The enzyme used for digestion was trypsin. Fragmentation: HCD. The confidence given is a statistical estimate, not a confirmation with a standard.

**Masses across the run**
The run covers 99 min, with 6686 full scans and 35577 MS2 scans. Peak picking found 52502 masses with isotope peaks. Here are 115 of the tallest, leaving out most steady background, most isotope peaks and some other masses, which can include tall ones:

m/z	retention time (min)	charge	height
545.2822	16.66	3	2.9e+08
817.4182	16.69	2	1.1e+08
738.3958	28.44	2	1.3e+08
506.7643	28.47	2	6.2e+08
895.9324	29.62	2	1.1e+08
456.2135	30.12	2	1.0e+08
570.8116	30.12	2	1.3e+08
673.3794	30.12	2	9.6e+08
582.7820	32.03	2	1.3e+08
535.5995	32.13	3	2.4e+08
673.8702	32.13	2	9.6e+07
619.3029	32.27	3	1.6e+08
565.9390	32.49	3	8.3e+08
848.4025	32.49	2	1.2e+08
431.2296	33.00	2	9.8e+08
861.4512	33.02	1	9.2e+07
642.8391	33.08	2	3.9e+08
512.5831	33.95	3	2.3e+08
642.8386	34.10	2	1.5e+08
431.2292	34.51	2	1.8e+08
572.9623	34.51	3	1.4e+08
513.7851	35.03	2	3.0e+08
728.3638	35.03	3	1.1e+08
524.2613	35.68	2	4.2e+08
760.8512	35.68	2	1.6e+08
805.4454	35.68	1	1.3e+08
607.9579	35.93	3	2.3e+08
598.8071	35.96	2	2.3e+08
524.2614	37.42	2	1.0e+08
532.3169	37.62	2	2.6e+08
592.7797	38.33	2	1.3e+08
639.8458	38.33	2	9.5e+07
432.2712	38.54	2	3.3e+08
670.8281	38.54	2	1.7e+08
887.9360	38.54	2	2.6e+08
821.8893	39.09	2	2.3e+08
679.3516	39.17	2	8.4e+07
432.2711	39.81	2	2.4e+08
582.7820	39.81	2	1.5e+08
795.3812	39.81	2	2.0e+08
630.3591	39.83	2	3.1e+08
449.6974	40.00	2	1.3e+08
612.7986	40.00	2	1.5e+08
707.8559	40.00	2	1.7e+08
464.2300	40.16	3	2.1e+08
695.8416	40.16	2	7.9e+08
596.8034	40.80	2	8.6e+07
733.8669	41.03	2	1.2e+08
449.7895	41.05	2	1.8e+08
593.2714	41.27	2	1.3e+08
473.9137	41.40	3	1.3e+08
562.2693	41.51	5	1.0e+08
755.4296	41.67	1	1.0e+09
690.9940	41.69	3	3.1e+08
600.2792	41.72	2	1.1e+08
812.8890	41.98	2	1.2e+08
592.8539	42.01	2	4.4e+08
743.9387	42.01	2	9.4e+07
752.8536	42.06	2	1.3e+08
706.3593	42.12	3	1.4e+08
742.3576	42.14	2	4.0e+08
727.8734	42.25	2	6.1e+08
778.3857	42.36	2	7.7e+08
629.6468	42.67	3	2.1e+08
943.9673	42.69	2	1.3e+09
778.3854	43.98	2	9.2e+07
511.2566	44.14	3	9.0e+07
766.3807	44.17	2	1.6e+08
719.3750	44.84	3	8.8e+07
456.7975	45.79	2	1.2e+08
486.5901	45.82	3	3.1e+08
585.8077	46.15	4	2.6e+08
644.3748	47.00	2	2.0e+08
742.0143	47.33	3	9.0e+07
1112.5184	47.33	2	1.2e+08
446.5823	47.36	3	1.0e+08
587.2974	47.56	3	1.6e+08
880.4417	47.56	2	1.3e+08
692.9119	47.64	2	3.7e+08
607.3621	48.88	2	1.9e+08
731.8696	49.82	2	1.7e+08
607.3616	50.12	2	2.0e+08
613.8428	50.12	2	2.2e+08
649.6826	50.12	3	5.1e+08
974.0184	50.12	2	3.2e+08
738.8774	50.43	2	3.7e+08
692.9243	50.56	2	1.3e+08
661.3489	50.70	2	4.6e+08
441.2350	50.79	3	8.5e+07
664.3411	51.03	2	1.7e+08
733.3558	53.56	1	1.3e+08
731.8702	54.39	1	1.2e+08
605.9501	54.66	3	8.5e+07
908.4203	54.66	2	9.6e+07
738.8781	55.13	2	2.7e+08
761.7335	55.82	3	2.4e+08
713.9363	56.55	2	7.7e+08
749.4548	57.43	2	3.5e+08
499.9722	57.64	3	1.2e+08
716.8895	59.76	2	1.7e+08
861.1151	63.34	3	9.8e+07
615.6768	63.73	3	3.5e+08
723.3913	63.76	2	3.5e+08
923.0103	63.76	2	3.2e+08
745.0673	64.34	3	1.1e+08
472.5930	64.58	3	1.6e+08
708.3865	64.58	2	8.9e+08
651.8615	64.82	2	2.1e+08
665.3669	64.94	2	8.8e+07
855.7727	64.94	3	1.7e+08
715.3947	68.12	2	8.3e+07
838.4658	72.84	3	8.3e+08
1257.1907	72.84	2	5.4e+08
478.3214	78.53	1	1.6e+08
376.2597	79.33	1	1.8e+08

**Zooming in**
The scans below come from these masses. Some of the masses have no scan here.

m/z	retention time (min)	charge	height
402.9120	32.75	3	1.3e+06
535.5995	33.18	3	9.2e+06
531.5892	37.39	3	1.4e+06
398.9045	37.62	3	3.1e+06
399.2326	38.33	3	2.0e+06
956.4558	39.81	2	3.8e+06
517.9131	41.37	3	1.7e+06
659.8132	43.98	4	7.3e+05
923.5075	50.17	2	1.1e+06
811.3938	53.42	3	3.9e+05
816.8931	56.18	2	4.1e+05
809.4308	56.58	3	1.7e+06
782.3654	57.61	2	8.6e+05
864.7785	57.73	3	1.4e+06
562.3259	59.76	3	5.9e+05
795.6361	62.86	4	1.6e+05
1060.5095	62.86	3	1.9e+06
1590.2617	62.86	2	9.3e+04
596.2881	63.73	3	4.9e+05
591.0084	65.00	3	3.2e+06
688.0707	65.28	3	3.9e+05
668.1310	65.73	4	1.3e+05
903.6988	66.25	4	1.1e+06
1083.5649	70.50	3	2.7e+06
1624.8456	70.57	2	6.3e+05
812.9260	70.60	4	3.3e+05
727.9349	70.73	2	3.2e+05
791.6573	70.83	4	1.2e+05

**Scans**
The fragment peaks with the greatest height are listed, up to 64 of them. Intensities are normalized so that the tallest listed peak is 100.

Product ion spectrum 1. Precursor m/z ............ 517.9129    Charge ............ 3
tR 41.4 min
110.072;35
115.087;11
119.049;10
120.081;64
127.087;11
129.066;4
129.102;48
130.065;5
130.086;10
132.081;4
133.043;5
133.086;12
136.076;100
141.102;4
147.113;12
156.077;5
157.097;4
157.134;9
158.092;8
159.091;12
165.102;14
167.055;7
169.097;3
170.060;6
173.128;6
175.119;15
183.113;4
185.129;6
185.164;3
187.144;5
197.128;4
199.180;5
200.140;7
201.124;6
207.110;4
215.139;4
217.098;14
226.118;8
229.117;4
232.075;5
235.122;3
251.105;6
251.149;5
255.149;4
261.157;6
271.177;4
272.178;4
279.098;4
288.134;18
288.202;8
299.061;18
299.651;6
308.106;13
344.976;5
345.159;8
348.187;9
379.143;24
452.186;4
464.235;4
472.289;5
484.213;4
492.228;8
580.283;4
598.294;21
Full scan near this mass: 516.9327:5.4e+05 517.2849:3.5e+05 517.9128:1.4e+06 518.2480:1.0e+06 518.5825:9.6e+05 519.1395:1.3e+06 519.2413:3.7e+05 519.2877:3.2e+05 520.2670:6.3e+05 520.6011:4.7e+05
Best match: FC[+57.0215]ALIDYAP[+15.9949]HSNK
Confidence in the match: uncertain, 40%
Next best: FC[+57.0215]ALIDYAPH[+15.9949]SNK, outside chance, 30%; other, outside chance, 30%
Marked peaks (top candidate):
110.072;35 H immonium
115.087;11 unknown
119.049;10 unknown
120.081;64 F immonium
127.087;11 unknown
129.066;4 unknown
129.102;48 y1-H2O
130.065;5 unknown
130.086;10 y1-NH3
132.081;4 unknown
133.043;5 C(cam) immonium
133.086;12 unknown
136.076;100 Y immonium
141.102;4 unknown
147.113;12 y1
156.077;5 unknown
157.097;4 unknown
157.134;9 internal AL-CO
158.092;8 unknown
159.091;12 unknown
165.102;14 unknown
167.055;7 unknown
169.097;3 unknown
170.060;6 unknown
173.128;6 unknown
175.119;15 unknown
183.113;4 unknown
185.129;6 internal AL
185.164;3 unknown
187.144;5 unknown
197.128;4 unknown
199.180;5 unknown
200.140;7 unknown
201.124;6 internal ID-CO
207.110;4 unknown
215.139;4 unknown
217.098;14 unknown
226.118;8 unknown
229.117;4 internal ID
232.075;5 internal C[+57.0215]A
235.122;3 unknown
251.105;6 unknown
251.149;5 unknown
255.149;4 unknown
261.157;6 y2
271.177;4 unknown
272.178;4 unknown
279.098;4 internal DY
288.134;18 unknown
288.202;8 unknown
299.061;18 unknown
299.651;6 y5^2+
308.106;13 b2
344.976;5 unknown
345.159;8 internal C[+57.0215]AL
348.187;9 y3
379.143;24 b3
452.186;4 internal P[+15.9949]HSN
464.235;4 a4
472.289;5 unknown
484.213;4 unknown
492.228;8 b4
580.283;4 y5-H2O
598.294;21 y5

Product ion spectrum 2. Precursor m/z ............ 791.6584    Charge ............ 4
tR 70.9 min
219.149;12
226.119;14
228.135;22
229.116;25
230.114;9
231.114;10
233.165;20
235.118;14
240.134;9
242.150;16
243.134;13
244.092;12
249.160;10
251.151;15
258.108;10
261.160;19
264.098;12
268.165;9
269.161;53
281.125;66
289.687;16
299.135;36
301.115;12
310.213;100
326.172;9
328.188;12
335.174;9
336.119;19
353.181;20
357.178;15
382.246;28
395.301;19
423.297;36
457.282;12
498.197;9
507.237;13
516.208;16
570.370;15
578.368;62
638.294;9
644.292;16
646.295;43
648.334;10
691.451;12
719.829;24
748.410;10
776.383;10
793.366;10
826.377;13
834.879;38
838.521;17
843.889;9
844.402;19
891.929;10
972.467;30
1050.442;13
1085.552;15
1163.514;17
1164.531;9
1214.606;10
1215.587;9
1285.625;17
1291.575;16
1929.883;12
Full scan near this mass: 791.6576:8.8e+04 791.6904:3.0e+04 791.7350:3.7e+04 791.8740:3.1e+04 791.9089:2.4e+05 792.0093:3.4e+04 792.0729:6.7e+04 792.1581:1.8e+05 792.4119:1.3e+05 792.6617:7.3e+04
Best match: DGQNTPHYHLQFFTLEPNSVFLPVLLH
Confidence in the match: secure, 99%
Marked peaks:
219.149;12 unknown
226.119;14 unknown
228.135;22 unknown
229.116;25 unknown
230.114;9 unknown
231.114;10 unknown
233.165;20 unknown
235.118;14 unknown
240.134;9 unknown
242.150;16 unknown
243.134;13 unknown
244.092;12 unknown
249.160;10 unknown
251.151;15 y2-H2O
258.108;10 unknown
261.160;19 unknown
264.098;12 unknown
268.165;9 unknown
269.161;53 y2
281.125;66 internal PNS-H2O
289.687;16 y5^2+
299.135;36 internal PNS
301.115;12 b3
310.213;100 internal LPV
326.172;9 unknown
328.188;12 unknown
335.174;9 unknown
336.119;19 unknown
353.181;20 unknown
357.178;15 unknown
382.246;28 y3
395.301;19 unknown
423.297;36 internal LPVL
457.282;12 internal VFLP
498.197;9 b5-H2O
507.237;13 unknown
516.208;16 b5
570.370;15 unknown
578.368;62 y5
638.294;9 unknown
644.292;16 unknown
646.295;43 b11^2+
648.334;10 unknown
691.451;12 y6
719.829;24 b12^2+
748.410;10 unknown
776.383;10 internal PHYHLQ
793.366;10 b13^2+
826.377;13 unknown
834.879;38 b14-H2O^2+
838.521;17 y7
843.889;9 b14^2+
844.402;19 unknown
891.929;10 b15-NH3^2+
972.467;30 unknown
1050.442;13 b9
1085.552;15 unknown
1163.514;17 b10
1164.531;9 unknown
1214.606;10 unknown
1215.587;9 unknown
1285.625;17 unknown
1291.575;16 b11
1929.883;12 unknown

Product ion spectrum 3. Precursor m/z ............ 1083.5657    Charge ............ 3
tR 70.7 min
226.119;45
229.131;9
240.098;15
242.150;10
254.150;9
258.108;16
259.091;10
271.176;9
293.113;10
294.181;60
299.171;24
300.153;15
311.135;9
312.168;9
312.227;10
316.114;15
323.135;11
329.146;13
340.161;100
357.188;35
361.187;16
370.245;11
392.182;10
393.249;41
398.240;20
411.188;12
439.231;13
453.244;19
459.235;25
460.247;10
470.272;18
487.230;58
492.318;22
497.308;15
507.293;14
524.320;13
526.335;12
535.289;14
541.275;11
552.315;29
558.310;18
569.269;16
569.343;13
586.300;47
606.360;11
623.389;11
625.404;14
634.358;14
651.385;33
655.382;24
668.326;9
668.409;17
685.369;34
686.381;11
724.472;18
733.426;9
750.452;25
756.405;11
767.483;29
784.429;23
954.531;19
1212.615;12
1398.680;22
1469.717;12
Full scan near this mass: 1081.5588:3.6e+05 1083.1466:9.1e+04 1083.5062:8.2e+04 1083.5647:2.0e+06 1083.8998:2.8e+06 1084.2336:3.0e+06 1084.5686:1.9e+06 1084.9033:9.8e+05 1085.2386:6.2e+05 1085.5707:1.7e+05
Best match: K[+43.0058]GQLVVVPQNFVVAEQAGEEEGLEYVVFK
Confidence in the match: probable, 85%
Next best: other, outside chance, 15%
Marked peaks:
226.119;45 internal PQ
229.131;9 b2
240.098;15 internal EQ-H2O
242.150;10 internal QL
254.150;9 unknown
258.108;16 internal EQ
259.091;10 internal EE
271.176;9 unknown
293.113;10 internal EY
294.181;60 y2
299.171;24 internal GQL
300.153;15 internal VAE
311.135;9 internal AEQ-H2O
312.168;9 unknown
312.227;10 internal LVV
316.114;15 internal GEE
323.135;11 unknown
329.146;13 internal AEQ
340.161;100 b3-NH3
357.188;35 b3
361.187;16 internal NFV
370.245;11 unknown
392.182;10 internal EYV
393.249;41 y3
398.240;20 internal GQLV
411.188;12 unknown
439.231;13 internal VPQN
453.244;19 b4-NH3
459.235;25 unknown
460.247;10 unknown
470.272;18 b4
487.230;58 internal PQNF
492.318;22 y4
497.308;15 unknown
507.293;14 unknown
524.320;13 unknown
526.335;12 unknown
535.289;14 unknown
541.275;11 unknown
552.315;29 b5-NH3
558.310;18 unknown
569.269;16 unknown
569.343;13 b5
586.300;47 internal PQNFV
606.360;11 unknown
623.389;11 unknown
625.404;14 unknown
634.358;14 unknown
651.385;33 b6-NH3
655.382;24 y5
668.326;9 unknown
668.409;17 b6
685.369;34 internal PQNFVV
686.381;11 unknown
724.472;18 unknown
733.426;9 unknown
750.452;25 b7-NH3
756.405;11 unknown
767.483;29 b7
784.429;23 y6
954.531;19 y8
1212.615;12 y10
1398.680;22 y12
1469.717;12 y13

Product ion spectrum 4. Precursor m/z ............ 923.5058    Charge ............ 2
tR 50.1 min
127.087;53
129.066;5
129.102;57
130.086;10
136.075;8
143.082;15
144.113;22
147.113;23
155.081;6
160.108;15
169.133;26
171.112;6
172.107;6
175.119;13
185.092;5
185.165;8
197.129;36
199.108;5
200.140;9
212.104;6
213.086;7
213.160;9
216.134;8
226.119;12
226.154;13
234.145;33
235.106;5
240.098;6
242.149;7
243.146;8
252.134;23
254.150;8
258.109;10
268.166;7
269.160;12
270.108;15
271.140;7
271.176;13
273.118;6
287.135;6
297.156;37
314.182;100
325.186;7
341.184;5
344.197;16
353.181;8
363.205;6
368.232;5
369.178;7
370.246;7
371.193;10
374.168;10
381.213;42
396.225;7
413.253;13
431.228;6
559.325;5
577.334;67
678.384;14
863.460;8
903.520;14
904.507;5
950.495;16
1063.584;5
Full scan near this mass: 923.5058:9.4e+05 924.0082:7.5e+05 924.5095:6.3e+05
Best match: AAK[+43.0058]VLEQLSGQTPVFSK
Confidence in the match: favoured, 80%
Next best: [+43.0058]-AAKVLEQLSGQTPVFSK, outside chance, 5%
Marked peaks (top candidate):
127.087;53 unknown
129.066;5 unknown
129.102;57 y1-H2O
130.086;10 y1-NH3
136.075;8 unknown
143.082;15 b2
144.113;22 unknown
147.113;23 y1
155.081;6 unknown
160.108;15 unknown
169.133;26 internal PV-CO
171.112;6 internal TP-CO
172.107;6 unknown
175.119;13 unknown
185.092;5 unknown
185.165;8 internal VL-CO
197.129;36 internal PV
199.108;5 internal TP
200.140;9 unknown
212.104;6 unknown
213.086;7 unknown
213.160;9 internal VL
216.134;8 y2-H2O
226.119;12 unknown
226.154;13 unknown
234.145;33 y2
235.106;5 internal FS
240.098;6 internal EQ-H2O
242.149;7 internal QL
243.146;8 internal AK[+43.0058]
252.134;23 unknown
254.150;8 unknown
258.109;10 internal EQ
268.166;7 unknown
269.160;12 unknown
270.108;15 unknown
271.140;7 unknown
271.176;13 internal K[+43.0058]V
273.118;6 internal SGQ
287.135;6 internal GQT
297.156;37 b3-NH3
314.182;100 b3
325.186;7 unknown
341.184;5 unknown
344.197;16 internal PVF
353.181;8 internal LEQ-H2O
363.205;6 y3-H2O
368.232;5 unknown
369.178;7 unknown
370.246;7 unknown
371.193;10 internal LEQ
374.168;10 internal SGQT
381.213;42 y3
396.225;7 b4-NH3
413.253;13 b4
431.228;6 internal PVFS
559.325;5 y5-H2O
577.334;67 y5
678.384;14 y6
863.460;8 y8
903.520;14 unknown
904.507;5 unknown
950.495;16 y9
1063.584;5 y10

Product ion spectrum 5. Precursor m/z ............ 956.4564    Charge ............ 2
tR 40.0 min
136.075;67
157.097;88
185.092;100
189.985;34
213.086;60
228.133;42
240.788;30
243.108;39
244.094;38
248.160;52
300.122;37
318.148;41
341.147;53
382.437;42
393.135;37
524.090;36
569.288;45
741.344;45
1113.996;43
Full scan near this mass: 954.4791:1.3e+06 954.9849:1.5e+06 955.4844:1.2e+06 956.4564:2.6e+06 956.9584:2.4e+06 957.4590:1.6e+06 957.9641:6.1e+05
Best match: SPDQQNLIFQGDGYTTK
Confidence in the match: favoured, 65%
Next best: other, outside chance, 35%
Marked peaks:
136.075;67 Y immonium
157.097;88 a2
185.092;100 b2
189.985;34 unknown
213.086;60 internal PD
228.133;42 internal NL
240.788;30 unknown
243.108;39 internal QN
244.094;38 internal DQ
248.160;52 y2
300.122;37 b3
318.148;41 unknown
341.147;53 internal PDQ
382.437;42 unknown
393.135;37 unknown
524.090;36 unknown
569.288;45 y5
741.344;45 y7
1113.996;43 unknown

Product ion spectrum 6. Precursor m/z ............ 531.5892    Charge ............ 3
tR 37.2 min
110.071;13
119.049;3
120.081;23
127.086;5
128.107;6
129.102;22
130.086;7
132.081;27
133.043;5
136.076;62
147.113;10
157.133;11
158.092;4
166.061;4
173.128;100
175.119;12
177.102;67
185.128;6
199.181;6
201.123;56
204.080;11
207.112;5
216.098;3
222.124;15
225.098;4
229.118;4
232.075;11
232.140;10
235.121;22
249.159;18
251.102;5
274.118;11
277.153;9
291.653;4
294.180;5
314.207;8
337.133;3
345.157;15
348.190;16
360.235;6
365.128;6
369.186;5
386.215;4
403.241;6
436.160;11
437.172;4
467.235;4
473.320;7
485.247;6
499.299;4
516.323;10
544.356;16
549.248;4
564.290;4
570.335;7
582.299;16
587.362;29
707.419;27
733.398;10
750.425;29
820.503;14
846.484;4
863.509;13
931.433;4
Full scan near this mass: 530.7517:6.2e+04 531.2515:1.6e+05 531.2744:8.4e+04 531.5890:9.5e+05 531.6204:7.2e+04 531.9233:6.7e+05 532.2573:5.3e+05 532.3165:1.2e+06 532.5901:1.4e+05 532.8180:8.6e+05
Best match: [+57.0215]-FC[+57.0215]ALIDYAPHSNK
Confidence in the match: favoured, 75%
Next best: other, outside chance, 25%
Marked peaks:
110.071;13 H immonium
119.049;3 unknown
120.081;23 F immonium
127.086;5 unknown
128.107;6 unknown
129.102;22 y1-H2O
130.086;7 y1-NH3
132.081;27 unknown
133.043;5 C(cam) immonium
136.076;62 Y immonium
147.113;10 y1
157.133;11 unknown
158.092;4 unknown
166.061;4 unknown
173.128;100 unknown
175.119;12 unknown
177.102;67 a1
185.128;6 unknown
199.181;6 unknown
201.123;56 unknown
204.080;11 unknown
207.112;5 unknown
216.098;3 unknown
222.124;15 unknown
225.098;4 unknown
229.118;4 unknown
232.075;11 unknown
232.140;10 unknown
235.121;22 unknown
249.159;18 unknown
251.102;5 unknown
274.118;11 unknown
277.153;9 unknown
291.653;4 y5^2+
294.180;5 unknown
314.207;8 unknown
337.133;3 a2
345.157;15 internal C[+57.0215]AL
348.190;16 y3
360.235;6 unknown
365.128;6 b2
369.186;5 unknown
386.215;4 unknown
403.241;6 unknown
436.160;11 b3
437.172;4 unknown
467.235;4 y4-H2O
473.320;7 unknown
485.247;6 y4
499.299;4 unknown
516.323;10 unknown
544.356;16 unknown
549.248;4 b4
564.290;4 y5-H2O
570.335;7 unknown
582.299;16 y5
587.362;29 unknown
707.419;27 unknown
733.398;10 unknown
750.425;29 unknown
820.503;14 unknown
846.484;4 unknown
863.509;13 unknown
931.433;4 y8

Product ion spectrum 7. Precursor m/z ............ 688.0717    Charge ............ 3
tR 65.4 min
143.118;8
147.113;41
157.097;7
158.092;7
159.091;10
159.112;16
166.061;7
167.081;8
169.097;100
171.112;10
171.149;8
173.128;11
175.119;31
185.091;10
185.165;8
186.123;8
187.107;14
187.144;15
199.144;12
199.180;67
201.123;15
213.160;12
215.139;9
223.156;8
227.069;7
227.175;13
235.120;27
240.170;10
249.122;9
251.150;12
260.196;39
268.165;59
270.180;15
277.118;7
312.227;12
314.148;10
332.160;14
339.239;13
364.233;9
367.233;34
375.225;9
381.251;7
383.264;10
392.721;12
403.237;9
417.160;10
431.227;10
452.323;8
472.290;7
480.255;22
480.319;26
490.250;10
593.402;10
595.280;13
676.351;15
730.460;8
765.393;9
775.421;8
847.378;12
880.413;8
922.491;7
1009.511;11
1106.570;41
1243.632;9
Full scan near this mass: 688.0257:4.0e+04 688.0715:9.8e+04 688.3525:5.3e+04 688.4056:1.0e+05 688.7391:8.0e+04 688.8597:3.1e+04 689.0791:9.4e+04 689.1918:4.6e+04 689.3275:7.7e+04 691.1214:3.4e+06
Best match: LIPAVVLLHPSFVSVDDIK
Confidence in the match: secure, 99%
Marked peaks:
143.118;8 unknown
147.113;41 y1
157.097;7 unknown
158.092;7 unknown
159.091;10 unknown
159.112;16 unknown
166.061;7 unknown
167.081;8 unknown
169.097;100 unknown
171.112;10 unknown
171.149;8 unknown
173.128;11 unknown
175.119;31 unknown
185.091;10 unknown
185.165;8 unknown
186.123;8 unknown
187.107;14 unknown
187.144;15 unknown
199.144;12 unknown
199.180;67 a2
201.123;15 unknown
213.160;12 unknown
215.139;9 unknown
223.156;8 unknown
227.069;7 unknown
227.175;13 b2
235.120;27 unknown
240.170;10 unknown
249.122;9 unknown
251.150;12 unknown
260.196;39 y2
268.165;59 internal PAV
270.180;15 internal AVV
277.118;7 unknown
312.227;12 internal VVL
314.148;10 internal PSF-H2O
332.160;14 internal PSF
339.239;13 unknown
364.233;9 internal LLH
367.233;34 internal PAVV
375.225;9 y3
381.251;7 internal IPAV
383.264;10 internal AVVL
392.721;12 unknown
403.237;9 unknown
417.160;10 internal SVDD
431.227;10 internal PSFV
452.323;8 unknown
472.290;7 unknown
480.255;22 unknown
480.319;26 internal PAVVL
490.250;10 y4
593.402;10 b6
595.280;13 unknown
676.351;15 y6
730.460;8 unknown
765.393;9 unknown
775.421;8 y7
847.378;12 unknown
880.413;8 unknown
922.491;7 y8
1009.511;11 y9
1106.570;41 y10
1243.632;9 y11

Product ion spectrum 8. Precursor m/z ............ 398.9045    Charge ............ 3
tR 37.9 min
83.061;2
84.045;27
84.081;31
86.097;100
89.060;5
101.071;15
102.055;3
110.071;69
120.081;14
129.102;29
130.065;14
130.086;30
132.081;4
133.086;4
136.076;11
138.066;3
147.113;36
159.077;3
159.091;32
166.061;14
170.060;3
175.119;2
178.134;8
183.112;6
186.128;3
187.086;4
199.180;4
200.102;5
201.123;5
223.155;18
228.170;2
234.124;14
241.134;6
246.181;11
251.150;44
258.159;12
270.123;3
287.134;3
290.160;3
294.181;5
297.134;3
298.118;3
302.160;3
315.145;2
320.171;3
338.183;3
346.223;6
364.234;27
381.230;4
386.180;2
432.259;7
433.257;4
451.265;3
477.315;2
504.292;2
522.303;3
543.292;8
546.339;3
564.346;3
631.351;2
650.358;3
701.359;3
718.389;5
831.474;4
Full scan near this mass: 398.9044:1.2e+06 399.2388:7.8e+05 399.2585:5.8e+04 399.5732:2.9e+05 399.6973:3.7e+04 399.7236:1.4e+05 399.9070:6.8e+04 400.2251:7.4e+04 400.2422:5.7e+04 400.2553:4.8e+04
Best match: LLHLSAQWVK
Confidence in the match: favoured, 80%
Next best: LHLLSAQWVK, outside chance, 15%
Marked peaks (top candidate):
83.061;2 unknown
84.045;27 Q-NH3 immonium
84.081;31 K-NH3 immonium
86.097;100 L/I immonium
89.060;5 unknown
101.071;15 Q immonium
102.055;3 unknown
110.071;69 H immonium
120.081;14 unknown
129.102;29 y1-H2O
130.065;14 unknown
130.086;30 y1-NH3
132.081;4 unknown
133.086;4 unknown
136.076;11 unknown
138.066;3 unknown
147.113;36 y1
159.077;3 internal SA
159.091;32 W immonium
166.061;14 unknown
170.060;3 unknown
175.119;2 unknown
178.134;8 unknown
183.112;6 internal LS-H2O
186.128;3 unknown
187.086;4 unknown
199.180;4 a2
200.102;5 internal AQ
201.123;5 internal LS
223.155;18 internal LH-CO
228.170;2 y2-H2O
234.124;14 unknown
241.134;6 unknown
246.181;11 y2
251.150;44 internal LH
258.159;12 unknown
270.123;3 unknown
287.134;3 internal SAQ
290.160;3 unknown
294.181;5 unknown
297.134;3 unknown
298.118;3 unknown
302.160;3 unknown
315.145;2 internal QW
320.171;3 internal HLS-H2O
338.183;3 internal HLS
346.223;6 b3-H2O
364.234;27 b3
381.230;4 unknown
386.180;2 internal AQW
432.259;7 y3
433.257;4 unknown
451.265;3 internal LHLS
477.315;2 b4
504.292;2 unknown
522.303;3 unknown
543.292;8 y4-NH3
546.339;3 b5-H2O
564.346;3 b5
631.351;2 y5
650.358;3 unknown
701.359;3 y6-NH3
718.389;5 y6
831.474;4 y7

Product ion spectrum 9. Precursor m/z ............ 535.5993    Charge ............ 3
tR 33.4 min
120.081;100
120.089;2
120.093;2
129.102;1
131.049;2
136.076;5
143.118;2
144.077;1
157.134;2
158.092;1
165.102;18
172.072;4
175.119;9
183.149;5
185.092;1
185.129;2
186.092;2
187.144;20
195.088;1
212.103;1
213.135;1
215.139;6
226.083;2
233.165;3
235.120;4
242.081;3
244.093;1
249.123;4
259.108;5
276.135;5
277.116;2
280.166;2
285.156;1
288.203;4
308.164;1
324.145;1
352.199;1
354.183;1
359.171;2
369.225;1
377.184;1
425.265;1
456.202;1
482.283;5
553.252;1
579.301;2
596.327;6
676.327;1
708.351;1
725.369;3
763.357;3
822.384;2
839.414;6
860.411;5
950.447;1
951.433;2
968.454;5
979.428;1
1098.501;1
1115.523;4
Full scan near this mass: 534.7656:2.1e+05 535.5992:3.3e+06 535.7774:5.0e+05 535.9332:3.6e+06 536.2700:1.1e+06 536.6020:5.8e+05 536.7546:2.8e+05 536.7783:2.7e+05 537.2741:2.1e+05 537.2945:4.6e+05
Best match: FQTLFENENGHIR
Confidence in the match: secure, 99%
Marked peaks:
120.081;100 F immonium
120.089;2 unknown
120.093;2 unknown
129.102;1 unknown
131.049;2 unknown
136.076;5 unknown
143.118;2 unknown
144.077;1 internal NG-CO
157.134;2 unknown
158.092;1 y1-NH3
165.102;18 unknown
172.072;4 internal NG
175.119;9 y1
183.149;5 unknown
185.092;1 unknown
185.129;2 unknown
186.092;2 unknown
187.144;20 internal TL-CO
195.088;1 internal GH
212.103;1 unknown
213.135;1 y3^2+
215.139;6 internal TL
226.083;2 internal EN-H2O
233.165;3 unknown
235.120;4 unknown
242.081;3 unknown
244.093;1 internal EN
249.123;4 internal FE-CO
259.108;5 b2-NH3
276.135;5 b2
277.116;2 internal FE
280.166;2 unknown
285.156;1 unknown
288.203;4 y2
308.164;1 unknown
324.145;1 unknown
352.199;1 unknown
354.183;1 y6-H2O^2+
359.171;2 b3-H2O
369.225;1 unknown
377.184;1 b3
425.265;1 y3
456.202;1 unknown
482.283;5 y4
553.252;1 unknown
579.301;2 y5-NH3
596.327;6 y5
676.327;1 unknown
708.351;1 unknown
725.369;3 y6
763.357;3 unknown
822.384;2 y7-NH3
839.414;6 y7
860.411;5 unknown
950.447;1 y8-H2O
951.433;2 y8-NH3
968.454;5 y8
979.428;1 unknown
1098.501;1 y9-NH3
1115.523;4 y9

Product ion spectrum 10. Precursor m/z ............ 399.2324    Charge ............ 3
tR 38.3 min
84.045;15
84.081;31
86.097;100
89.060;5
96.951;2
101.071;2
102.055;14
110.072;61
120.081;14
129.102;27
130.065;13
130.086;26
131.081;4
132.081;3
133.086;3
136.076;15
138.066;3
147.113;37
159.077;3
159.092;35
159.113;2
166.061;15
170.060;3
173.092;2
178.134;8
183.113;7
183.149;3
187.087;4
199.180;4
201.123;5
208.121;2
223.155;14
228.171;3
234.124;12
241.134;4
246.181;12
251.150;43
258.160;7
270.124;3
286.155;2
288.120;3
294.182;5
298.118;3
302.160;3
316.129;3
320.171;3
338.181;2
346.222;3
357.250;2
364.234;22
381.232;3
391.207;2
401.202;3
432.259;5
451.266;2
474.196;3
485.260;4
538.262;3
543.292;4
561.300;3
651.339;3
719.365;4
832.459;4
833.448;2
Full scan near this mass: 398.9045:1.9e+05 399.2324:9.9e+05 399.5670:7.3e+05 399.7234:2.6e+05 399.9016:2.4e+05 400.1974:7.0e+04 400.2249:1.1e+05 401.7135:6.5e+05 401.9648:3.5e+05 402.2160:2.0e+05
Best match: LLHLSAQ[+0.9840]WVK
Confidence in the match: secure, 99%
Marked peaks:
84.045;15 unknown
84.081;31 K-NH3 immonium
86.097;100 L/I immonium
89.060;5 unknown
96.951;2 unknown
101.071;2 unknown
102.055;14 unknown
110.072;61 H immonium
120.081;14 unknown
129.102;27 y1-H2O
130.065;13 unknown
130.086;26 y1-NH3
131.081;4 internal SA-CO
132.081;3 unknown
133.086;3 unknown
136.076;15 unknown
138.066;3 unknown
147.113;37 y1
159.077;3 internal SA
159.092;35 W immonium
159.113;2 unknown
166.061;15 unknown
170.060;3 unknown
173.092;2 unknown
178.134;8 unknown
183.113;7 internal LS-H2O
183.149;3 unknown
187.087;4 unknown
199.180;4 a2
201.123;5 internal LS
208.121;2 y3-NH3^2+
223.155;14 internal LH-CO
228.171;3 y2-H2O
234.124;12 unknown
241.134;4 unknown
246.181;12 y2
251.150;43 internal LH
258.160;7 internal WV-CO
270.124;3 unknown
286.155;2 internal WV
288.120;3 internal SAQ[+0.9840]
294.182;5 unknown
298.118;3 unknown
302.160;3 unknown
316.129;3 internal Q[+0.9840]W
320.171;3 internal HLS-H2O
338.181;2 internal HLS
346.222;3 b3-H2O
357.250;2 unknown
364.234;22 b3
381.232;3 unknown
391.207;2 unknown
401.202;3 internal LSAQ[+0.9840]
432.259;5 y3
451.266;2 internal LHLS
474.196;3 internal SAQ[+0.9840]W
485.260;4 y8^2+
538.262;3 unknown
543.292;4 y4-H2O
561.300;3 y4
651.339;3 unknown
719.365;4 y6
832.459;4 y7
833.448;2 unknown

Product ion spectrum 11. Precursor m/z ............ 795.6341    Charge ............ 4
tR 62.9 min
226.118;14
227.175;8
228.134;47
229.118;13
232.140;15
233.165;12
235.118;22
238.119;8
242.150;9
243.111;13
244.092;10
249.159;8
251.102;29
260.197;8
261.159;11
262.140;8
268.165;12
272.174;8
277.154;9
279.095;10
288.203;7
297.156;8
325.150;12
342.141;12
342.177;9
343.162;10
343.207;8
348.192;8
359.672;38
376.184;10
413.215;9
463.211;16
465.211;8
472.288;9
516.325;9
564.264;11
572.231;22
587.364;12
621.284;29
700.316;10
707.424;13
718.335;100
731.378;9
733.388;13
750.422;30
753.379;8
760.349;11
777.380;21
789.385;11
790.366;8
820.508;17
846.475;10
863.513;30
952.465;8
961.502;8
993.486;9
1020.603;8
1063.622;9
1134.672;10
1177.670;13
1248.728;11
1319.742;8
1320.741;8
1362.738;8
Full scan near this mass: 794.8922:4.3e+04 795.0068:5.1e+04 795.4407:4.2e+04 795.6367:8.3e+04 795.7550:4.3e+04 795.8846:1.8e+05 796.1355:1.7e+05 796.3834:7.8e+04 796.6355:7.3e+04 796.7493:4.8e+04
Best match: SSQNNEAYLFINDKYVLLDYAPGTSNDK
Confidence in the match: probable, 90%
Marked peaks:
226.118;14 internal APG
227.175;8 unknown
228.134;47 unknown
229.118;13 unknown
232.140;15 unknown
233.165;12 unknown
235.118;22 unknown
238.119;8 unknown
242.150;9 unknown
243.111;13 unknown
244.092;10 unknown
249.159;8 unknown
251.102;29 unknown
260.197;8 unknown
261.159;11 unknown
262.140;8 y2
268.165;12 unknown
272.174;8 unknown
277.154;9 unknown
279.095;10 unknown
288.203;7 unknown
297.156;8 unknown
325.150;12 unknown
342.141;12 unknown
342.177;9 unknown
343.162;10 internal IND
343.207;8 unknown
348.192;8 internal AYL
359.672;38 y7^2+
376.184;10 y3
413.215;9 unknown
463.211;16 y4
465.211;8 unknown
472.288;9 unknown
516.325;9 unknown
564.264;11 y5
572.231;22 internal PGTSND
587.364;12 unknown
621.284;29 y6
700.316;10 y7-H2O
707.424;13 unknown
718.335;100 y7
731.378;9 unknown
733.388;13 unknown
750.422;30 unknown
753.379;8 unknown
760.349;11 unknown
777.380;21 unknown
789.385;11 y8
790.366;8 unknown
820.508;17 unknown
846.475;10 unknown
863.513;30 unknown
952.465;8 unknown
961.502;8 unknown
993.486;9 unknown
1020.603;8 unknown
1063.622;9 unknown
1134.672;10 unknown
1177.670;13 unknown
1248.728;11 unknown
1319.742;8 unknown
1320.741;8 unknown
1362.738;8 unknown

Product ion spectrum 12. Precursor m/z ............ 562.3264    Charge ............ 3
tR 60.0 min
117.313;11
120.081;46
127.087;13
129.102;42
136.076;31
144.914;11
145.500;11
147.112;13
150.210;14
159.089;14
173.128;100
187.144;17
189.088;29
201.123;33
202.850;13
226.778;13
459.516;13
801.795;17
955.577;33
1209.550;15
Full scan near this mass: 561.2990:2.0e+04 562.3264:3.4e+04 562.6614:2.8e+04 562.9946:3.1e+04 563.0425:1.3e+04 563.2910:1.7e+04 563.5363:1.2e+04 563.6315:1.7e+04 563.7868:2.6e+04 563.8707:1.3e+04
Best match: unassigned

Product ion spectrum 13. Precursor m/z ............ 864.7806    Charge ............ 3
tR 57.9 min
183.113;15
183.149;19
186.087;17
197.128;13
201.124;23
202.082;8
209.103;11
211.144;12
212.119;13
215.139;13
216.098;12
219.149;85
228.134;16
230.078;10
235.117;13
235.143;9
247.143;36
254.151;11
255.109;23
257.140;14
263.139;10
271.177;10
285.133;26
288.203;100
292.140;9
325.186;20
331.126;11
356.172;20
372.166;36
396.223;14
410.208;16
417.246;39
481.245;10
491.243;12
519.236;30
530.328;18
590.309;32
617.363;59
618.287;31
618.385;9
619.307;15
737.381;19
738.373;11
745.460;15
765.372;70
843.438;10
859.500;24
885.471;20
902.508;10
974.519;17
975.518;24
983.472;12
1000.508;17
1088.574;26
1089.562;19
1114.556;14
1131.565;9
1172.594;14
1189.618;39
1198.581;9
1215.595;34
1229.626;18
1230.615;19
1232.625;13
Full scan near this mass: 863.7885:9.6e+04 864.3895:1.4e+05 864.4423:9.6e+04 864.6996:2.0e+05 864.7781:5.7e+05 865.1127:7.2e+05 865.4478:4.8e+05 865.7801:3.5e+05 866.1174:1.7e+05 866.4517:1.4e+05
Best match: not identified

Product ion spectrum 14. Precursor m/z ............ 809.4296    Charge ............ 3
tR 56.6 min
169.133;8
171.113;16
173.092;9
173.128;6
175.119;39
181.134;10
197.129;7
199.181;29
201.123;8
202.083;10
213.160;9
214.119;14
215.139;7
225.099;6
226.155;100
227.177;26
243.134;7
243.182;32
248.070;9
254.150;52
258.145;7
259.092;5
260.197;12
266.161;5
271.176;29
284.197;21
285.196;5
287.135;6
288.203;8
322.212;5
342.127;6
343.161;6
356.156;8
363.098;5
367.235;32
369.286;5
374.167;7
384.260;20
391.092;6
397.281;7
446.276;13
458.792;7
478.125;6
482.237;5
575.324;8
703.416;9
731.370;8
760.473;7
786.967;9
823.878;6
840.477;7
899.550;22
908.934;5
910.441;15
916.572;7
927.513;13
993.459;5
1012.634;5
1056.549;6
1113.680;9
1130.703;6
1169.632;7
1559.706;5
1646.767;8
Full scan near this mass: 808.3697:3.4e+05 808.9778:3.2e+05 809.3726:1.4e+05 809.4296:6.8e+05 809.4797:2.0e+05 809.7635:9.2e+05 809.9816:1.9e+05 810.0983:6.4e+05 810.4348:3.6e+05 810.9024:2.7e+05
Best match: K[+43.0058]VLLLGLSC[+57.0215]DDLESHKEWIK
Confidence in the match: uncertain, 60%
Next best: [+43.0058]-KVLLLGLSC[+57.0215]DDLESHKEWIK, outside chance, 30%
Marked peaks (top candidate):
169.133;8 unknown
171.113;16 unknown
173.092;9 unknown
173.128;6 unknown
175.119;39 unknown
181.134;10 unknown
197.129;7 unknown
199.181;29 unknown
201.123;8 unknown
202.083;10 unknown
213.160;9 unknown
214.119;14 unknown
215.139;7 unknown
225.099;6 unknown
226.155;100 unknown
227.177;26 unknown
243.134;7 unknown
243.182;32 a2
248.070;9 unknown
254.150;52 b2-NH3
258.145;7 internal GLS
259.092;5 unknown
260.197;12 y2
266.161;5 unknown
271.176;29 b2
284.197;21 internal LLG
285.196;5 unknown
287.135;6 unknown
288.203;8 unknown
322.212;5 unknown
342.127;6 unknown
343.161;6 unknown
356.156;8 unknown
363.098;5 internal SC[+57.0215]D
367.235;32 b3-NH3
369.286;5 unknown
374.167;7 unknown
384.260;20 b3
391.092;6 internal C[+57.0215]DD
397.281;7 internal LLLG
446.276;13 y3
458.792;7 unknown
478.125;6 internal SC[+57.0215]DD
482.237;5 internal ESHK
575.324;8 y4
703.416;9 y5
731.370;8 unknown
760.473;7 unknown
786.967;9 unknown
823.878;6 y13^2+
840.477;7 y6
899.550;22 unknown
908.934;5 y15^2+
910.441;15 unknown
916.572;7 unknown
927.513;13 y7
993.459;5 unknown
1012.634;5 unknown
1056.549;6 y8
1113.680;9 unknown
1130.703;6 unknown
1169.632;7 y9
1559.706;5 y12
1646.767;8 y13

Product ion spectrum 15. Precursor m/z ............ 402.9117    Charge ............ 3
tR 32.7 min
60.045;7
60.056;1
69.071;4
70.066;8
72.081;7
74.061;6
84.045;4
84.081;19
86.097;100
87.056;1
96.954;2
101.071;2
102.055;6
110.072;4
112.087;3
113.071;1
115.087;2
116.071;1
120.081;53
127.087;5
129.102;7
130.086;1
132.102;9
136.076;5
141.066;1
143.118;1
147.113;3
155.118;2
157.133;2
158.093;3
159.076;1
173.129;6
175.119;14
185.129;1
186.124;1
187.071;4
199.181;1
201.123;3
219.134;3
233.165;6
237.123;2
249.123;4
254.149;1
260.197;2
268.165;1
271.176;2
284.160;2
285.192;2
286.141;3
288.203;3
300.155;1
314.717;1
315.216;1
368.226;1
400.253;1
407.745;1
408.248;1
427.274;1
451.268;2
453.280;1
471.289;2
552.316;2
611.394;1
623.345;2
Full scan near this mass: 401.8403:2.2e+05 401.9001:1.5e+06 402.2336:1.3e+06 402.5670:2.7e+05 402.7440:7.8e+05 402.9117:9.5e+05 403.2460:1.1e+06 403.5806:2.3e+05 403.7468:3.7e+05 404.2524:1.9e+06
Best match: KGTIALATYLR
Confidence in the match: secure, 99%
Marked peaks:
60.045;7 unknown
60.056;1 unknown
69.071;4 unknown
70.066;8 unknown
72.081;7 unknown
74.061;6 T immonium
84.045;4 unknown
84.081;19 K-NH3 immonium
86.097;100 L/I immonium
87.056;1 unknown
96.954;2 unknown
101.071;2 unknown
102.055;6 unknown
110.072;4 unknown
112.087;3 R-NH3 immonium
113.071;1 unknown
115.087;2 unknown
116.071;1 unknown
120.081;53 unknown
127.087;5 unknown
129.102;7 unknown
130.086;1 unknown
132.102;9 unknown
136.076;5 Y immonium
141.066;1 unknown
143.118;1 unknown
147.113;3 unknown
155.118;2 unknown
157.133;2 unknown
158.093;3 y1-NH3
159.076;1 unknown
173.129;6 unknown
175.119;14 y1
185.129;1 unknown
186.124;1 b2
187.071;4 unknown
199.181;1 unknown
201.123;3 unknown
219.134;3 unknown
233.165;6 unknown
237.123;2 unknown
249.123;4 unknown
254.149;1 unknown
260.197;2 unknown
268.165;1 unknown
271.176;2 y2-NH3
284.160;2 unknown
285.192;2 unknown
286.141;3 unknown
288.203;3 y2
300.155;1 unknown
314.717;1 unknown
315.216;1 unknown
368.226;1 unknown
400.253;1 b4
407.745;1 unknown
408.248;1 unknown
427.274;1 unknown
451.268;2 y3
453.280;1 b5-H2O
471.289;2 b5
552.316;2 y4
611.394;1 unknown
623.345;2 y5

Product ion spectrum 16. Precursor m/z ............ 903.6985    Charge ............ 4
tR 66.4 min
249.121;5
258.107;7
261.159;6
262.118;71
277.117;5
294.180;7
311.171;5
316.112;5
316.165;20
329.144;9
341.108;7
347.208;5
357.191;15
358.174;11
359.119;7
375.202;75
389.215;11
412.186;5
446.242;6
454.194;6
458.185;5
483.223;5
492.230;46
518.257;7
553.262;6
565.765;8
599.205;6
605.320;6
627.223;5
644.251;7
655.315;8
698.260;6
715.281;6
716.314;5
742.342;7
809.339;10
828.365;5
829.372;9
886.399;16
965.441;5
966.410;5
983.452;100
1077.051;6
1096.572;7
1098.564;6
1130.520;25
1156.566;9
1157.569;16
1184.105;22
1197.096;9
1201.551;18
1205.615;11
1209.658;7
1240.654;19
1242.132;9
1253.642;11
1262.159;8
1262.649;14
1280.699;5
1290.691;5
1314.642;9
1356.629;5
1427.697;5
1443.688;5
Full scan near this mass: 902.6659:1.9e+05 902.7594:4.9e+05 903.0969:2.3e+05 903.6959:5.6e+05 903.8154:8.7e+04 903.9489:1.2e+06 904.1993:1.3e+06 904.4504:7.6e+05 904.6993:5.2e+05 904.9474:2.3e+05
Best match: NFLAGEEDNVISQVERPVK[+43.0058]ELAFPGSSHEVDR
Confidence in the match: uncertain, 50%
Next best: other, uncertain, 50%
Marked peaks:
249.121;5 unknown
258.107;7 internal AGE
261.159;6 internal FL
262.118;71 b2
277.117;5 unknown
294.180;7 unknown
311.171;5 unknown
316.112;5 internal GEE
316.165;20 internal AFP
329.144;9 internal DNV
341.108;7 internal EDN-H2O
347.208;5 a3
357.191;15 b3-H2O
358.174;11 b3-NH3
359.119;7 internal EDN
375.202;75 b3
389.215;11 y3
412.186;5 unknown
446.242;6 b4
454.194;6 unknown
458.185;5 internal EDNV
483.223;5 y9-H2O^2+
492.230;46 y9^2+
518.257;7 y4
553.262;6 unknown
565.765;8 y10^2+
599.205;6 unknown
605.320;6 unknown
627.223;5 unknown
644.251;7 unknown
655.315;8 y5
698.260;6 unknown
715.281;6 unknown
716.314;5 unknown
742.342;7 y6
809.339;10 unknown
828.365;5 unknown
829.372;9 y7
886.399;16 y8
965.441;5 y9-H2O
966.410;5 unknown
983.452;100 y9
1077.051;6 unknown
1096.572;7 unknown
1098.564;6 unknown
1130.520;25 y10
1156.566;9 unknown
1157.569;16 unknown
1184.105;22 unknown
1197.096;9 b21-H2O^2+
1201.551;18 y11
1205.615;11 y21^2+
1209.658;7 unknown
1240.654;19 unknown
1242.132;9 unknown
1253.642;11 y22-NH3^2+
1262.159;8 y22^2+
1262.649;14 unknown
1280.699;5 unknown
1290.691;5 unknown
1314.642;9 y12
1356.629;5 unknown
1427.697;5 unknown
1443.688;5 y13

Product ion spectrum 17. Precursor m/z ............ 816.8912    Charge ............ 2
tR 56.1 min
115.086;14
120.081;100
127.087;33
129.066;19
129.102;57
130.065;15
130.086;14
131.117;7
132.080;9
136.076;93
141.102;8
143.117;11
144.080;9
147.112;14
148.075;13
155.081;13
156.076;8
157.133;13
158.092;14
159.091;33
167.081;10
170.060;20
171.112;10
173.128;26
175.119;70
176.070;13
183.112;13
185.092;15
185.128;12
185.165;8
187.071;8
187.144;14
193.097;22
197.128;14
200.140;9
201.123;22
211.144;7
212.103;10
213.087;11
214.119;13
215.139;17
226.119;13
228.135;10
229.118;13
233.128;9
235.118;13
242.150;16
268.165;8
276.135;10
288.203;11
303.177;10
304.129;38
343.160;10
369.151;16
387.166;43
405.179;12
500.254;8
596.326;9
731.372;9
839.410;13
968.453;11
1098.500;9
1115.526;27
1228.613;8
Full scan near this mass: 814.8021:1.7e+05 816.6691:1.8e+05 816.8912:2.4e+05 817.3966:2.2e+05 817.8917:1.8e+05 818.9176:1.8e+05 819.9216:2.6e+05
Compared with scan 9, this peptide measures about 27.99 Da heavier. Recurring here: scan 9's y1, y2, y5, y7, y8 and y9. Moved by the same mass: that scan's b2 to 304.129, b3 to 405.179.
Best match: [+27.9949]-FQTLFENENGHIR
Confidence in the match: probable, 90%
Marked peaks:
115.086;14 unknown
120.081;100 F immonium
127.087;33 unknown
129.066;19 unknown
129.102;57 unknown
130.065;15 unknown
130.086;14 unknown
131.117;7 unknown
132.080;9 unknown
136.076;93 unknown
141.102;8 unknown
143.117;11 unknown
144.080;9 unknown
147.112;14 unknown
148.075;13 a1
155.081;13 unknown
156.076;8 unknown
157.133;13 unknown
158.092;14 y1-NH3
159.091;33 unknown
167.081;10 unknown
170.060;20 unknown
171.112;10 unknown
173.128;26 unknown
175.119;70 y1
176.070;13 b1
183.112;13 unknown
185.092;15 unknown
185.128;12 unknown
185.165;8 unknown
187.071;8 unknown
187.144;14 unknown
193.097;22 unknown
197.128;14 unknown
200.140;9 unknown
201.123;22 unknown
211.144;7 unknown
212.103;10 unknown
213.087;11 unknown
214.119;13 unknown
215.139;17 unknown
226.119;13 unknown
228.135;10 unknown
229.118;13 unknown
233.128;9 unknown
235.118;13 unknown
242.150;16 unknown
268.165;8 unknown
276.135;10 a2
288.203;11 y2
303.177;10 unknown
304.129;38 b2
343.160;10 unknown
369.151;16 unknown
387.166;43 b3-H2O
405.179;12 b3
500.254;8 b4-H2O
596.326;9 y5
731.372;9 unknown
839.410;13 y7
968.453;11 y8
1098.500;9 y9-NH3
1115.526;27 y9
1228.613;8 y10

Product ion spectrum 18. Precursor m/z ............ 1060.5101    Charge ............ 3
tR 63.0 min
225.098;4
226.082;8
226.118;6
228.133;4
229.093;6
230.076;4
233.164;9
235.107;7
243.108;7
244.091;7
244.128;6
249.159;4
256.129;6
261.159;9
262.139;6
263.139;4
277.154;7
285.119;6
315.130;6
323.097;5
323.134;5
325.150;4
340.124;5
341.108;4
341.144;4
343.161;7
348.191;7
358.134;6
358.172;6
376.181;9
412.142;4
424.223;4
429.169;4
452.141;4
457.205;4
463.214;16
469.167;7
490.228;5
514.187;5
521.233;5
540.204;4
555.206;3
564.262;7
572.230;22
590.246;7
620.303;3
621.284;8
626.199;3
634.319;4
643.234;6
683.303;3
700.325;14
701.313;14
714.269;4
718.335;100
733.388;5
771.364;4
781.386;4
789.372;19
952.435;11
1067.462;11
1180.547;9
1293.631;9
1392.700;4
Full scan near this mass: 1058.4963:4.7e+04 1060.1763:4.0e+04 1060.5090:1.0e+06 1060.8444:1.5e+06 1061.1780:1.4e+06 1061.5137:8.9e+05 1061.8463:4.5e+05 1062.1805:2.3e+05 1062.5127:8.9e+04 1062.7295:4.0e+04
The same neutral mass as scan 11, in a different charge state and at about the same time. The peaks in common include scan 11's y2, y3, y4, y5, y6, y7 and y8.
Best match: SSQNNEAYLFINDKYVLLDYAPGTSNDK
Confidence in the match: probable, 90%
Marked peaks:
225.098;4 unknown
226.082;8 internal NE-H2O
226.118;6 internal APG
228.133;4 internal IN
229.093;6 internal NN
230.076;4 internal ND
233.164;9 internal LF-CO
235.107;7 internal AY
243.108;7 internal QN
244.091;7 internal NE
244.128;6 y2-H2O
249.159;4 internal YL-CO
256.129;6 internal PGT
261.159;9 internal LF
262.139;6 y2
263.139;4 internal YV
277.154;7 internal YL
285.119;6 b3-H2O
315.130;6 internal NEA
323.097;5 unknown
323.134;5 unknown
325.150;4 unknown
340.124;5 internal NNE-H2O
341.108;4 unknown
341.144;4 unknown
343.161;7 internal IND
348.191;7 internal AYL
358.134;6 internal NNE
358.172;6 y3-H2O
376.181;9 y3
412.142;4 unknown
424.223;4 internal YLF
429.169;4 internal NNEA
452.141;4 unknown
457.205;4 internal PGTSN
463.214;16 y4
469.167;7 unknown
490.228;5 internal FIND
514.187;5 b5-NH3
521.233;5 internal NDKY
540.204;4 unknown
555.206;3 unknown
564.262;7 y5
572.230;22 internal PGTSND
590.246;7 unknown
620.303;3 unknown
621.284;8 y6
626.199;3 unknown
634.319;4 unknown
643.234;6 b6-NH3
683.303;3 unknown
700.325;14 y7-H2O
701.313;14 y7-NH3
714.269;4 b7-NH3
718.335;100 y7
733.388;5 unknown
771.364;4 y8-H2O
781.386;4 unknown
789.372;19 y8
952.435;11 y9
1067.462;11 y10
1180.547;9 y11
1293.631;9 y12
1392.700;4 y13

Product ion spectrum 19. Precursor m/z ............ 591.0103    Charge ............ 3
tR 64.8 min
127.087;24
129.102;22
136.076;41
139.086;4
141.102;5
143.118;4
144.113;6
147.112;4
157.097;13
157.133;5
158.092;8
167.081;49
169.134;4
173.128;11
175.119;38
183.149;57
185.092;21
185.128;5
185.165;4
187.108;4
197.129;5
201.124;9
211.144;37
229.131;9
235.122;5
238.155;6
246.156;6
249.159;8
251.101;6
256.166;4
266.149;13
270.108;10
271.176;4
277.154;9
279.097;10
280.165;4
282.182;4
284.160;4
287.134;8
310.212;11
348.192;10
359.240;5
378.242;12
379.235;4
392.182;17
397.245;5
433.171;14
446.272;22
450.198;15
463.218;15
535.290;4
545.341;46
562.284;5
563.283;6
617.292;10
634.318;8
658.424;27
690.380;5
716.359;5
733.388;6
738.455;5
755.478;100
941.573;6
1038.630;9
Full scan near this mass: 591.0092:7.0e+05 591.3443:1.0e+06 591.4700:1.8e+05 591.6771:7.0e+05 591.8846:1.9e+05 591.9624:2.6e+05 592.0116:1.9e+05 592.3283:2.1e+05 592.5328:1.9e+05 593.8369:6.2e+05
Best match: K[+43.0058]DYLAVPSVPLVSLAR
Confidence in the match: favoured, 65%
Next best: [+43.0058]-KDYLAVPSVPLVSLAR, outside chance, 25%
Marked peaks (top candidate):
127.087;24 unknown
129.102;22 unknown
136.076;41 Y immonium
139.086;4 unknown
141.102;5 unknown
143.118;4 unknown
144.113;6 a1
147.112;4 unknown
157.097;13 internal PS-CO
157.133;5 internal LA-CO
158.092;8 y1-NH3
167.081;49 internal PS-H2O
169.134;4 internal VP-CO
173.128;11 internal SL-CO
175.119;38 y1
183.149;57 internal PL-CO
185.092;21 internal PS
185.128;5 internal LA
185.165;4 unknown
187.108;4 internal SV
197.129;5 internal VP
201.124;9 internal SL
211.144;37 internal PL
229.131;9 y2-NH3
235.122;5 unknown
238.155;6 unknown
246.156;6 y2
249.159;8 internal YL-CO
251.101;6 internal DY-CO
256.166;4 unknown
266.149;13 internal VPS-H2O
270.108;10 b2-NH3
271.176;4 unknown
277.154;9 internal YL
279.097;10 internal DY
280.165;4 unknown
282.182;4 unknown
284.160;4 internal VPS
287.134;8 b2
310.212;11 internal VPL
348.192;10 internal YLA
359.240;5 y3
378.242;12 y7^2+
379.235;4 unknown
392.182;17 internal DYL
397.245;5 internal SVPL
433.171;14 b3-NH3
446.272;22 y4
450.198;15 b3
463.218;15 internal DYLA
535.290;4 a4
545.341;46 y5
562.284;5 unknown
563.283;6 b4
617.292;10 b5-NH3
634.318;8 b5
658.424;27 y6
690.380;5 unknown
716.359;5 b6-NH3
733.388;6 b6
738.455;5 y7-NH3
755.478;100 y7
941.573;6 y9
1038.630;9 y10

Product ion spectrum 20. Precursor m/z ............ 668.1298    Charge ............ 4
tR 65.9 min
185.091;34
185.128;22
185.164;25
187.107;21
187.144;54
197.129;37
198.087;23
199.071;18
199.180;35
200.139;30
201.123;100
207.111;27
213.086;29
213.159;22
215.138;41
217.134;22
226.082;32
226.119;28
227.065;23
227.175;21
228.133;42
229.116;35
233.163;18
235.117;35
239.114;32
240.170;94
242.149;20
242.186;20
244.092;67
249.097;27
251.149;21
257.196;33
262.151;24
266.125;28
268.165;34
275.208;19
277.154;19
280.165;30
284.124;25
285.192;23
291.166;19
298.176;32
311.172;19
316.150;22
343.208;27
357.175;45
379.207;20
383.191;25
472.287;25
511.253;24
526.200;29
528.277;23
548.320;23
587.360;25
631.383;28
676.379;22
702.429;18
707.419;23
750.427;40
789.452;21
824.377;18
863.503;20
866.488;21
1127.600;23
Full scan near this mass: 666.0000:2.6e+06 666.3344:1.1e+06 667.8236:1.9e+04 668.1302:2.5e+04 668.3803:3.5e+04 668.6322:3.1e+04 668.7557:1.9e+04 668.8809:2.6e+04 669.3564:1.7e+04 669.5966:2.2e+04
Best match: unknown

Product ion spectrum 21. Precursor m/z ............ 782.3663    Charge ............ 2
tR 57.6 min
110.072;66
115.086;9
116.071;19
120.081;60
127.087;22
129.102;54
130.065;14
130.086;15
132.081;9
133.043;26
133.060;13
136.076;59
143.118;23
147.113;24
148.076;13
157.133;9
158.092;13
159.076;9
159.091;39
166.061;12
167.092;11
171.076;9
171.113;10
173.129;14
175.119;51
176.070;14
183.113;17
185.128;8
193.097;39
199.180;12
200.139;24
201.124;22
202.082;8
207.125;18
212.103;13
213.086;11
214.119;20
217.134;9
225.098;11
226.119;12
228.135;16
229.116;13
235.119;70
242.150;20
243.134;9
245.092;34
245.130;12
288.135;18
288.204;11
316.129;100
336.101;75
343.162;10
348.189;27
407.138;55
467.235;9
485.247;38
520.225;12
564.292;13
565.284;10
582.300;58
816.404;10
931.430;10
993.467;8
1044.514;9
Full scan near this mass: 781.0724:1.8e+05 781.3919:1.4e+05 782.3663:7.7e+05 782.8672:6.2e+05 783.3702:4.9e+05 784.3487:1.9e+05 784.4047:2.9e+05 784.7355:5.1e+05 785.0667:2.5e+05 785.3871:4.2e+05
Best match: [+27.9949]-FC[+57.0215]ALIDYAPHSNK
Confidence in the match: probable, 90%
Marked peaks:
110.072;66 H immonium
115.086;9 unknown
116.071;19 unknown
120.081;60 F immonium
127.087;22 unknown
129.102;54 y1-H2O
130.065;14 unknown
130.086;15 y1-NH3
132.081;9 unknown
133.043;26 C(cam) immonium
133.060;13 unknown
136.076;59 Y immonium
143.118;23 unknown
147.113;24 y1
148.076;13 a1
157.133;9 unknown
158.092;13 unknown
159.076;9 unknown
159.091;39 unknown
166.061;12 unknown
167.092;11 unknown
171.076;9 unknown
171.113;10 unknown
173.129;14 unknown
175.119;51 unknown
176.070;14 b1
183.113;17 unknown
185.128;8 unknown
193.097;39 unknown
199.180;12 unknown
200.139;24 unknown
201.124;22 unknown
202.082;8 unknown
207.125;18 unknown
212.103;13 unknown
213.086;11 unknown
214.119;20 unknown
217.134;9 unknown
225.098;11 unknown
226.119;12 unknown
228.135;16 unknown
229.116;13 unknown
235.119;70 unknown
242.150;20 unknown
243.134;9 unknown
245.092;34 unknown
245.130;12 unknown
288.135;18 unknown
288.204;11 unknown
316.129;100 unknown
336.101;75 b2
343.162;10 unknown
348.189;27 y3
407.138;55 b3
467.235;9 y4-H2O
485.247;38 y4
520.225;12 b4
564.292;13 y5-H2O
565.284;10 unknown
582.300;58 y5
816.404;10 y7
931.430;10 y8
993.467;8 unknown
1044.514;9 y9

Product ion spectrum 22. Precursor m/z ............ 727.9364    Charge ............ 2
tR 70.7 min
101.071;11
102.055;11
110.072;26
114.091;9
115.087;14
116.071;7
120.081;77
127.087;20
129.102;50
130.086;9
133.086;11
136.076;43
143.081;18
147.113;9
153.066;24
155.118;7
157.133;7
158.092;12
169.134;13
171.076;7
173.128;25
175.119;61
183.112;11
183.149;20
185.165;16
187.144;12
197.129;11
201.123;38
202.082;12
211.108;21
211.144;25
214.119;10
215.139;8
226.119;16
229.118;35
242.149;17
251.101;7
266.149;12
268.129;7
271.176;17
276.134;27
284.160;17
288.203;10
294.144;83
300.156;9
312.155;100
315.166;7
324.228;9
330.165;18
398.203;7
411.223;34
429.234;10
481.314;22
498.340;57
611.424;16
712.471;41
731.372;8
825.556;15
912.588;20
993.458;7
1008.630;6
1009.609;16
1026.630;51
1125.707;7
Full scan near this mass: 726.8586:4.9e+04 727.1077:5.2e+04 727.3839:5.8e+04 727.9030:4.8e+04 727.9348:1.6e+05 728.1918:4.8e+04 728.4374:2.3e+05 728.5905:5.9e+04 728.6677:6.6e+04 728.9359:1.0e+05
Best match: [+27.9949]-ISTVNSLTLPILR
Confidence in the match: probable, 85%
Next best: other, outside chance, 15%
Marked peaks:
101.071;11 unknown
102.055;11 unknown
110.072;26 unknown
114.091;9 a1
115.087;14 unknown
116.071;7 unknown
120.081;77 unknown
127.087;20 unknown
129.102;50 unknown
130.086;9 unknown
133.086;11 unknown
136.076;43 unknown
143.081;18 unknown
147.113;9 unknown
153.066;24 unknown
155.118;7 unknown
157.133;7 unknown
158.092;12 y1-NH3
169.134;13 unknown
171.076;7 unknown
173.128;25 unknown
175.119;61 y1
183.112;11 unknown
183.149;20 internal LP-CO
185.165;16 unknown
187.144;12 internal LT-CO
197.129;11 internal LT-H2O
201.123;38 a2
202.082;12 internal NS
211.108;21 b2-H2O
211.144;25 internal LP
214.119;10 internal VN
215.139;8 internal LT
226.119;16 unknown
229.118;35 b2
242.149;17 unknown
251.101;7 unknown
266.149;12 unknown
268.129;7 unknown
271.176;17 y2-NH3
276.134;27 unknown
284.160;17 unknown
288.203;10 y2
294.144;83 unknown
300.156;9 unknown
312.155;100 b3-H2O
315.166;7 internal TVN
324.228;9 internal LPI
330.165;18 b3
398.203;7 unknown
411.223;34 b4-H2O
429.234;10 b4
481.314;22 y4-NH3
498.340;57 y4
611.424;16 y5
712.471;41 y6
731.372;8 unknown
825.556;15 y7
912.588;20 y8
993.458;7 unknown
1008.630;6 unknown
1009.609;16 y9-NH3
1026.630;51 y9
1125.707;7 y10

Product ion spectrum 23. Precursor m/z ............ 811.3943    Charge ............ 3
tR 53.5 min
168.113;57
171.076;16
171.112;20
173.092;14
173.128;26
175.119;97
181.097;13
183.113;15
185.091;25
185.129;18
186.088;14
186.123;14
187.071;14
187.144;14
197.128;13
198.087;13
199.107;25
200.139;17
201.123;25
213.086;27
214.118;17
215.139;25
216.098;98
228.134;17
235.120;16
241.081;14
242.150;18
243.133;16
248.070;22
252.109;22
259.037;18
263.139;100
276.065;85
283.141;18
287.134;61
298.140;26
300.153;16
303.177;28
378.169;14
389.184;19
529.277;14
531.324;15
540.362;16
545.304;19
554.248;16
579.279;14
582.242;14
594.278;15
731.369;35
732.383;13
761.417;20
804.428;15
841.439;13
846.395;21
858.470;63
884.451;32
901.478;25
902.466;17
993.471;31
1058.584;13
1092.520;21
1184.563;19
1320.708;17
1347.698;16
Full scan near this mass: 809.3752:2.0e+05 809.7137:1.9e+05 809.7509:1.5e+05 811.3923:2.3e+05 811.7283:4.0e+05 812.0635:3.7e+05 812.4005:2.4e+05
Best match: no peptide assigned

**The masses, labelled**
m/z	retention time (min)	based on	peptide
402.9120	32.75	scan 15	KGTIALATYLR
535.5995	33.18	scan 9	FQTLFENENGHIR
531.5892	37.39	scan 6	[+57.0215]-FC[+57.0215]ALIDYAPHSNK (uncertain)
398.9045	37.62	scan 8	LLHLSAQWVK (uncertain)
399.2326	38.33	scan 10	LLHLSAQ[+0.9840]WVK
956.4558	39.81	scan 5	SPDQQNLIFQGDGYTTK (uncertain)
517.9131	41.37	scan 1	FC[+57.0215]ALIDYAP[+15.9949]HSNK (only a guess)
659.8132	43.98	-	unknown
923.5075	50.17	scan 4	AAK[+43.0058]VLEQLSGQTPVFSK (site uncertain)
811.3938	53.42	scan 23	unknown
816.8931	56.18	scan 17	[+27.9949]-FQTLFENENGHIR
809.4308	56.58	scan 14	K[+43.0058]VLLLGLSC[+57.0215]DDLESHKEWIK (site uncertain)
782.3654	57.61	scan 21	[+27.9949]-FC[+57.0215]ALIDYAPHSNK
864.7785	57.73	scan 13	unknown
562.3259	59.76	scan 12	unknown
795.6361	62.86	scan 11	SSQNNEAYLFINDKYVLLDYAPGTSNDK
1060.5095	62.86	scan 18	SSQNNEAYLFINDKYVLLDYAPGTSNDK
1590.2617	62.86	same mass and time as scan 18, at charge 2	SSQNNEAYLFINDKYVLLDYAPGTSNDK
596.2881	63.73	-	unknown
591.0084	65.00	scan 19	K[+43.0058]DYLAVPSVPLVSLAR (site uncertain)
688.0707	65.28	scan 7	LIPAVVLLHPSFVSVDDIK
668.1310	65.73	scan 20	unknown
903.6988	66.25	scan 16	NFLAGEEDNVISQVERPVK[+43.0058]ELAFPGSSHEVDR (uncertain)
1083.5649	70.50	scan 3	K[+43.0058]GQLVVVPQNFVVAEQAGEEEGLEYVVFK
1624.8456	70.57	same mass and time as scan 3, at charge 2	K[+43.0058]GQLVVVPQNFVVAEQAGEEEGLEYVVFK
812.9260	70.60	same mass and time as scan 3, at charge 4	K[+43.0058]GQLVVVPQNFVVAEQAGEEEGLEYVVFK
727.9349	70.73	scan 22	[+27.9949]-ISTVNSLTLPILR
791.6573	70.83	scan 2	DGQNTPHYHLQFFTLEPNSVFLPVLLH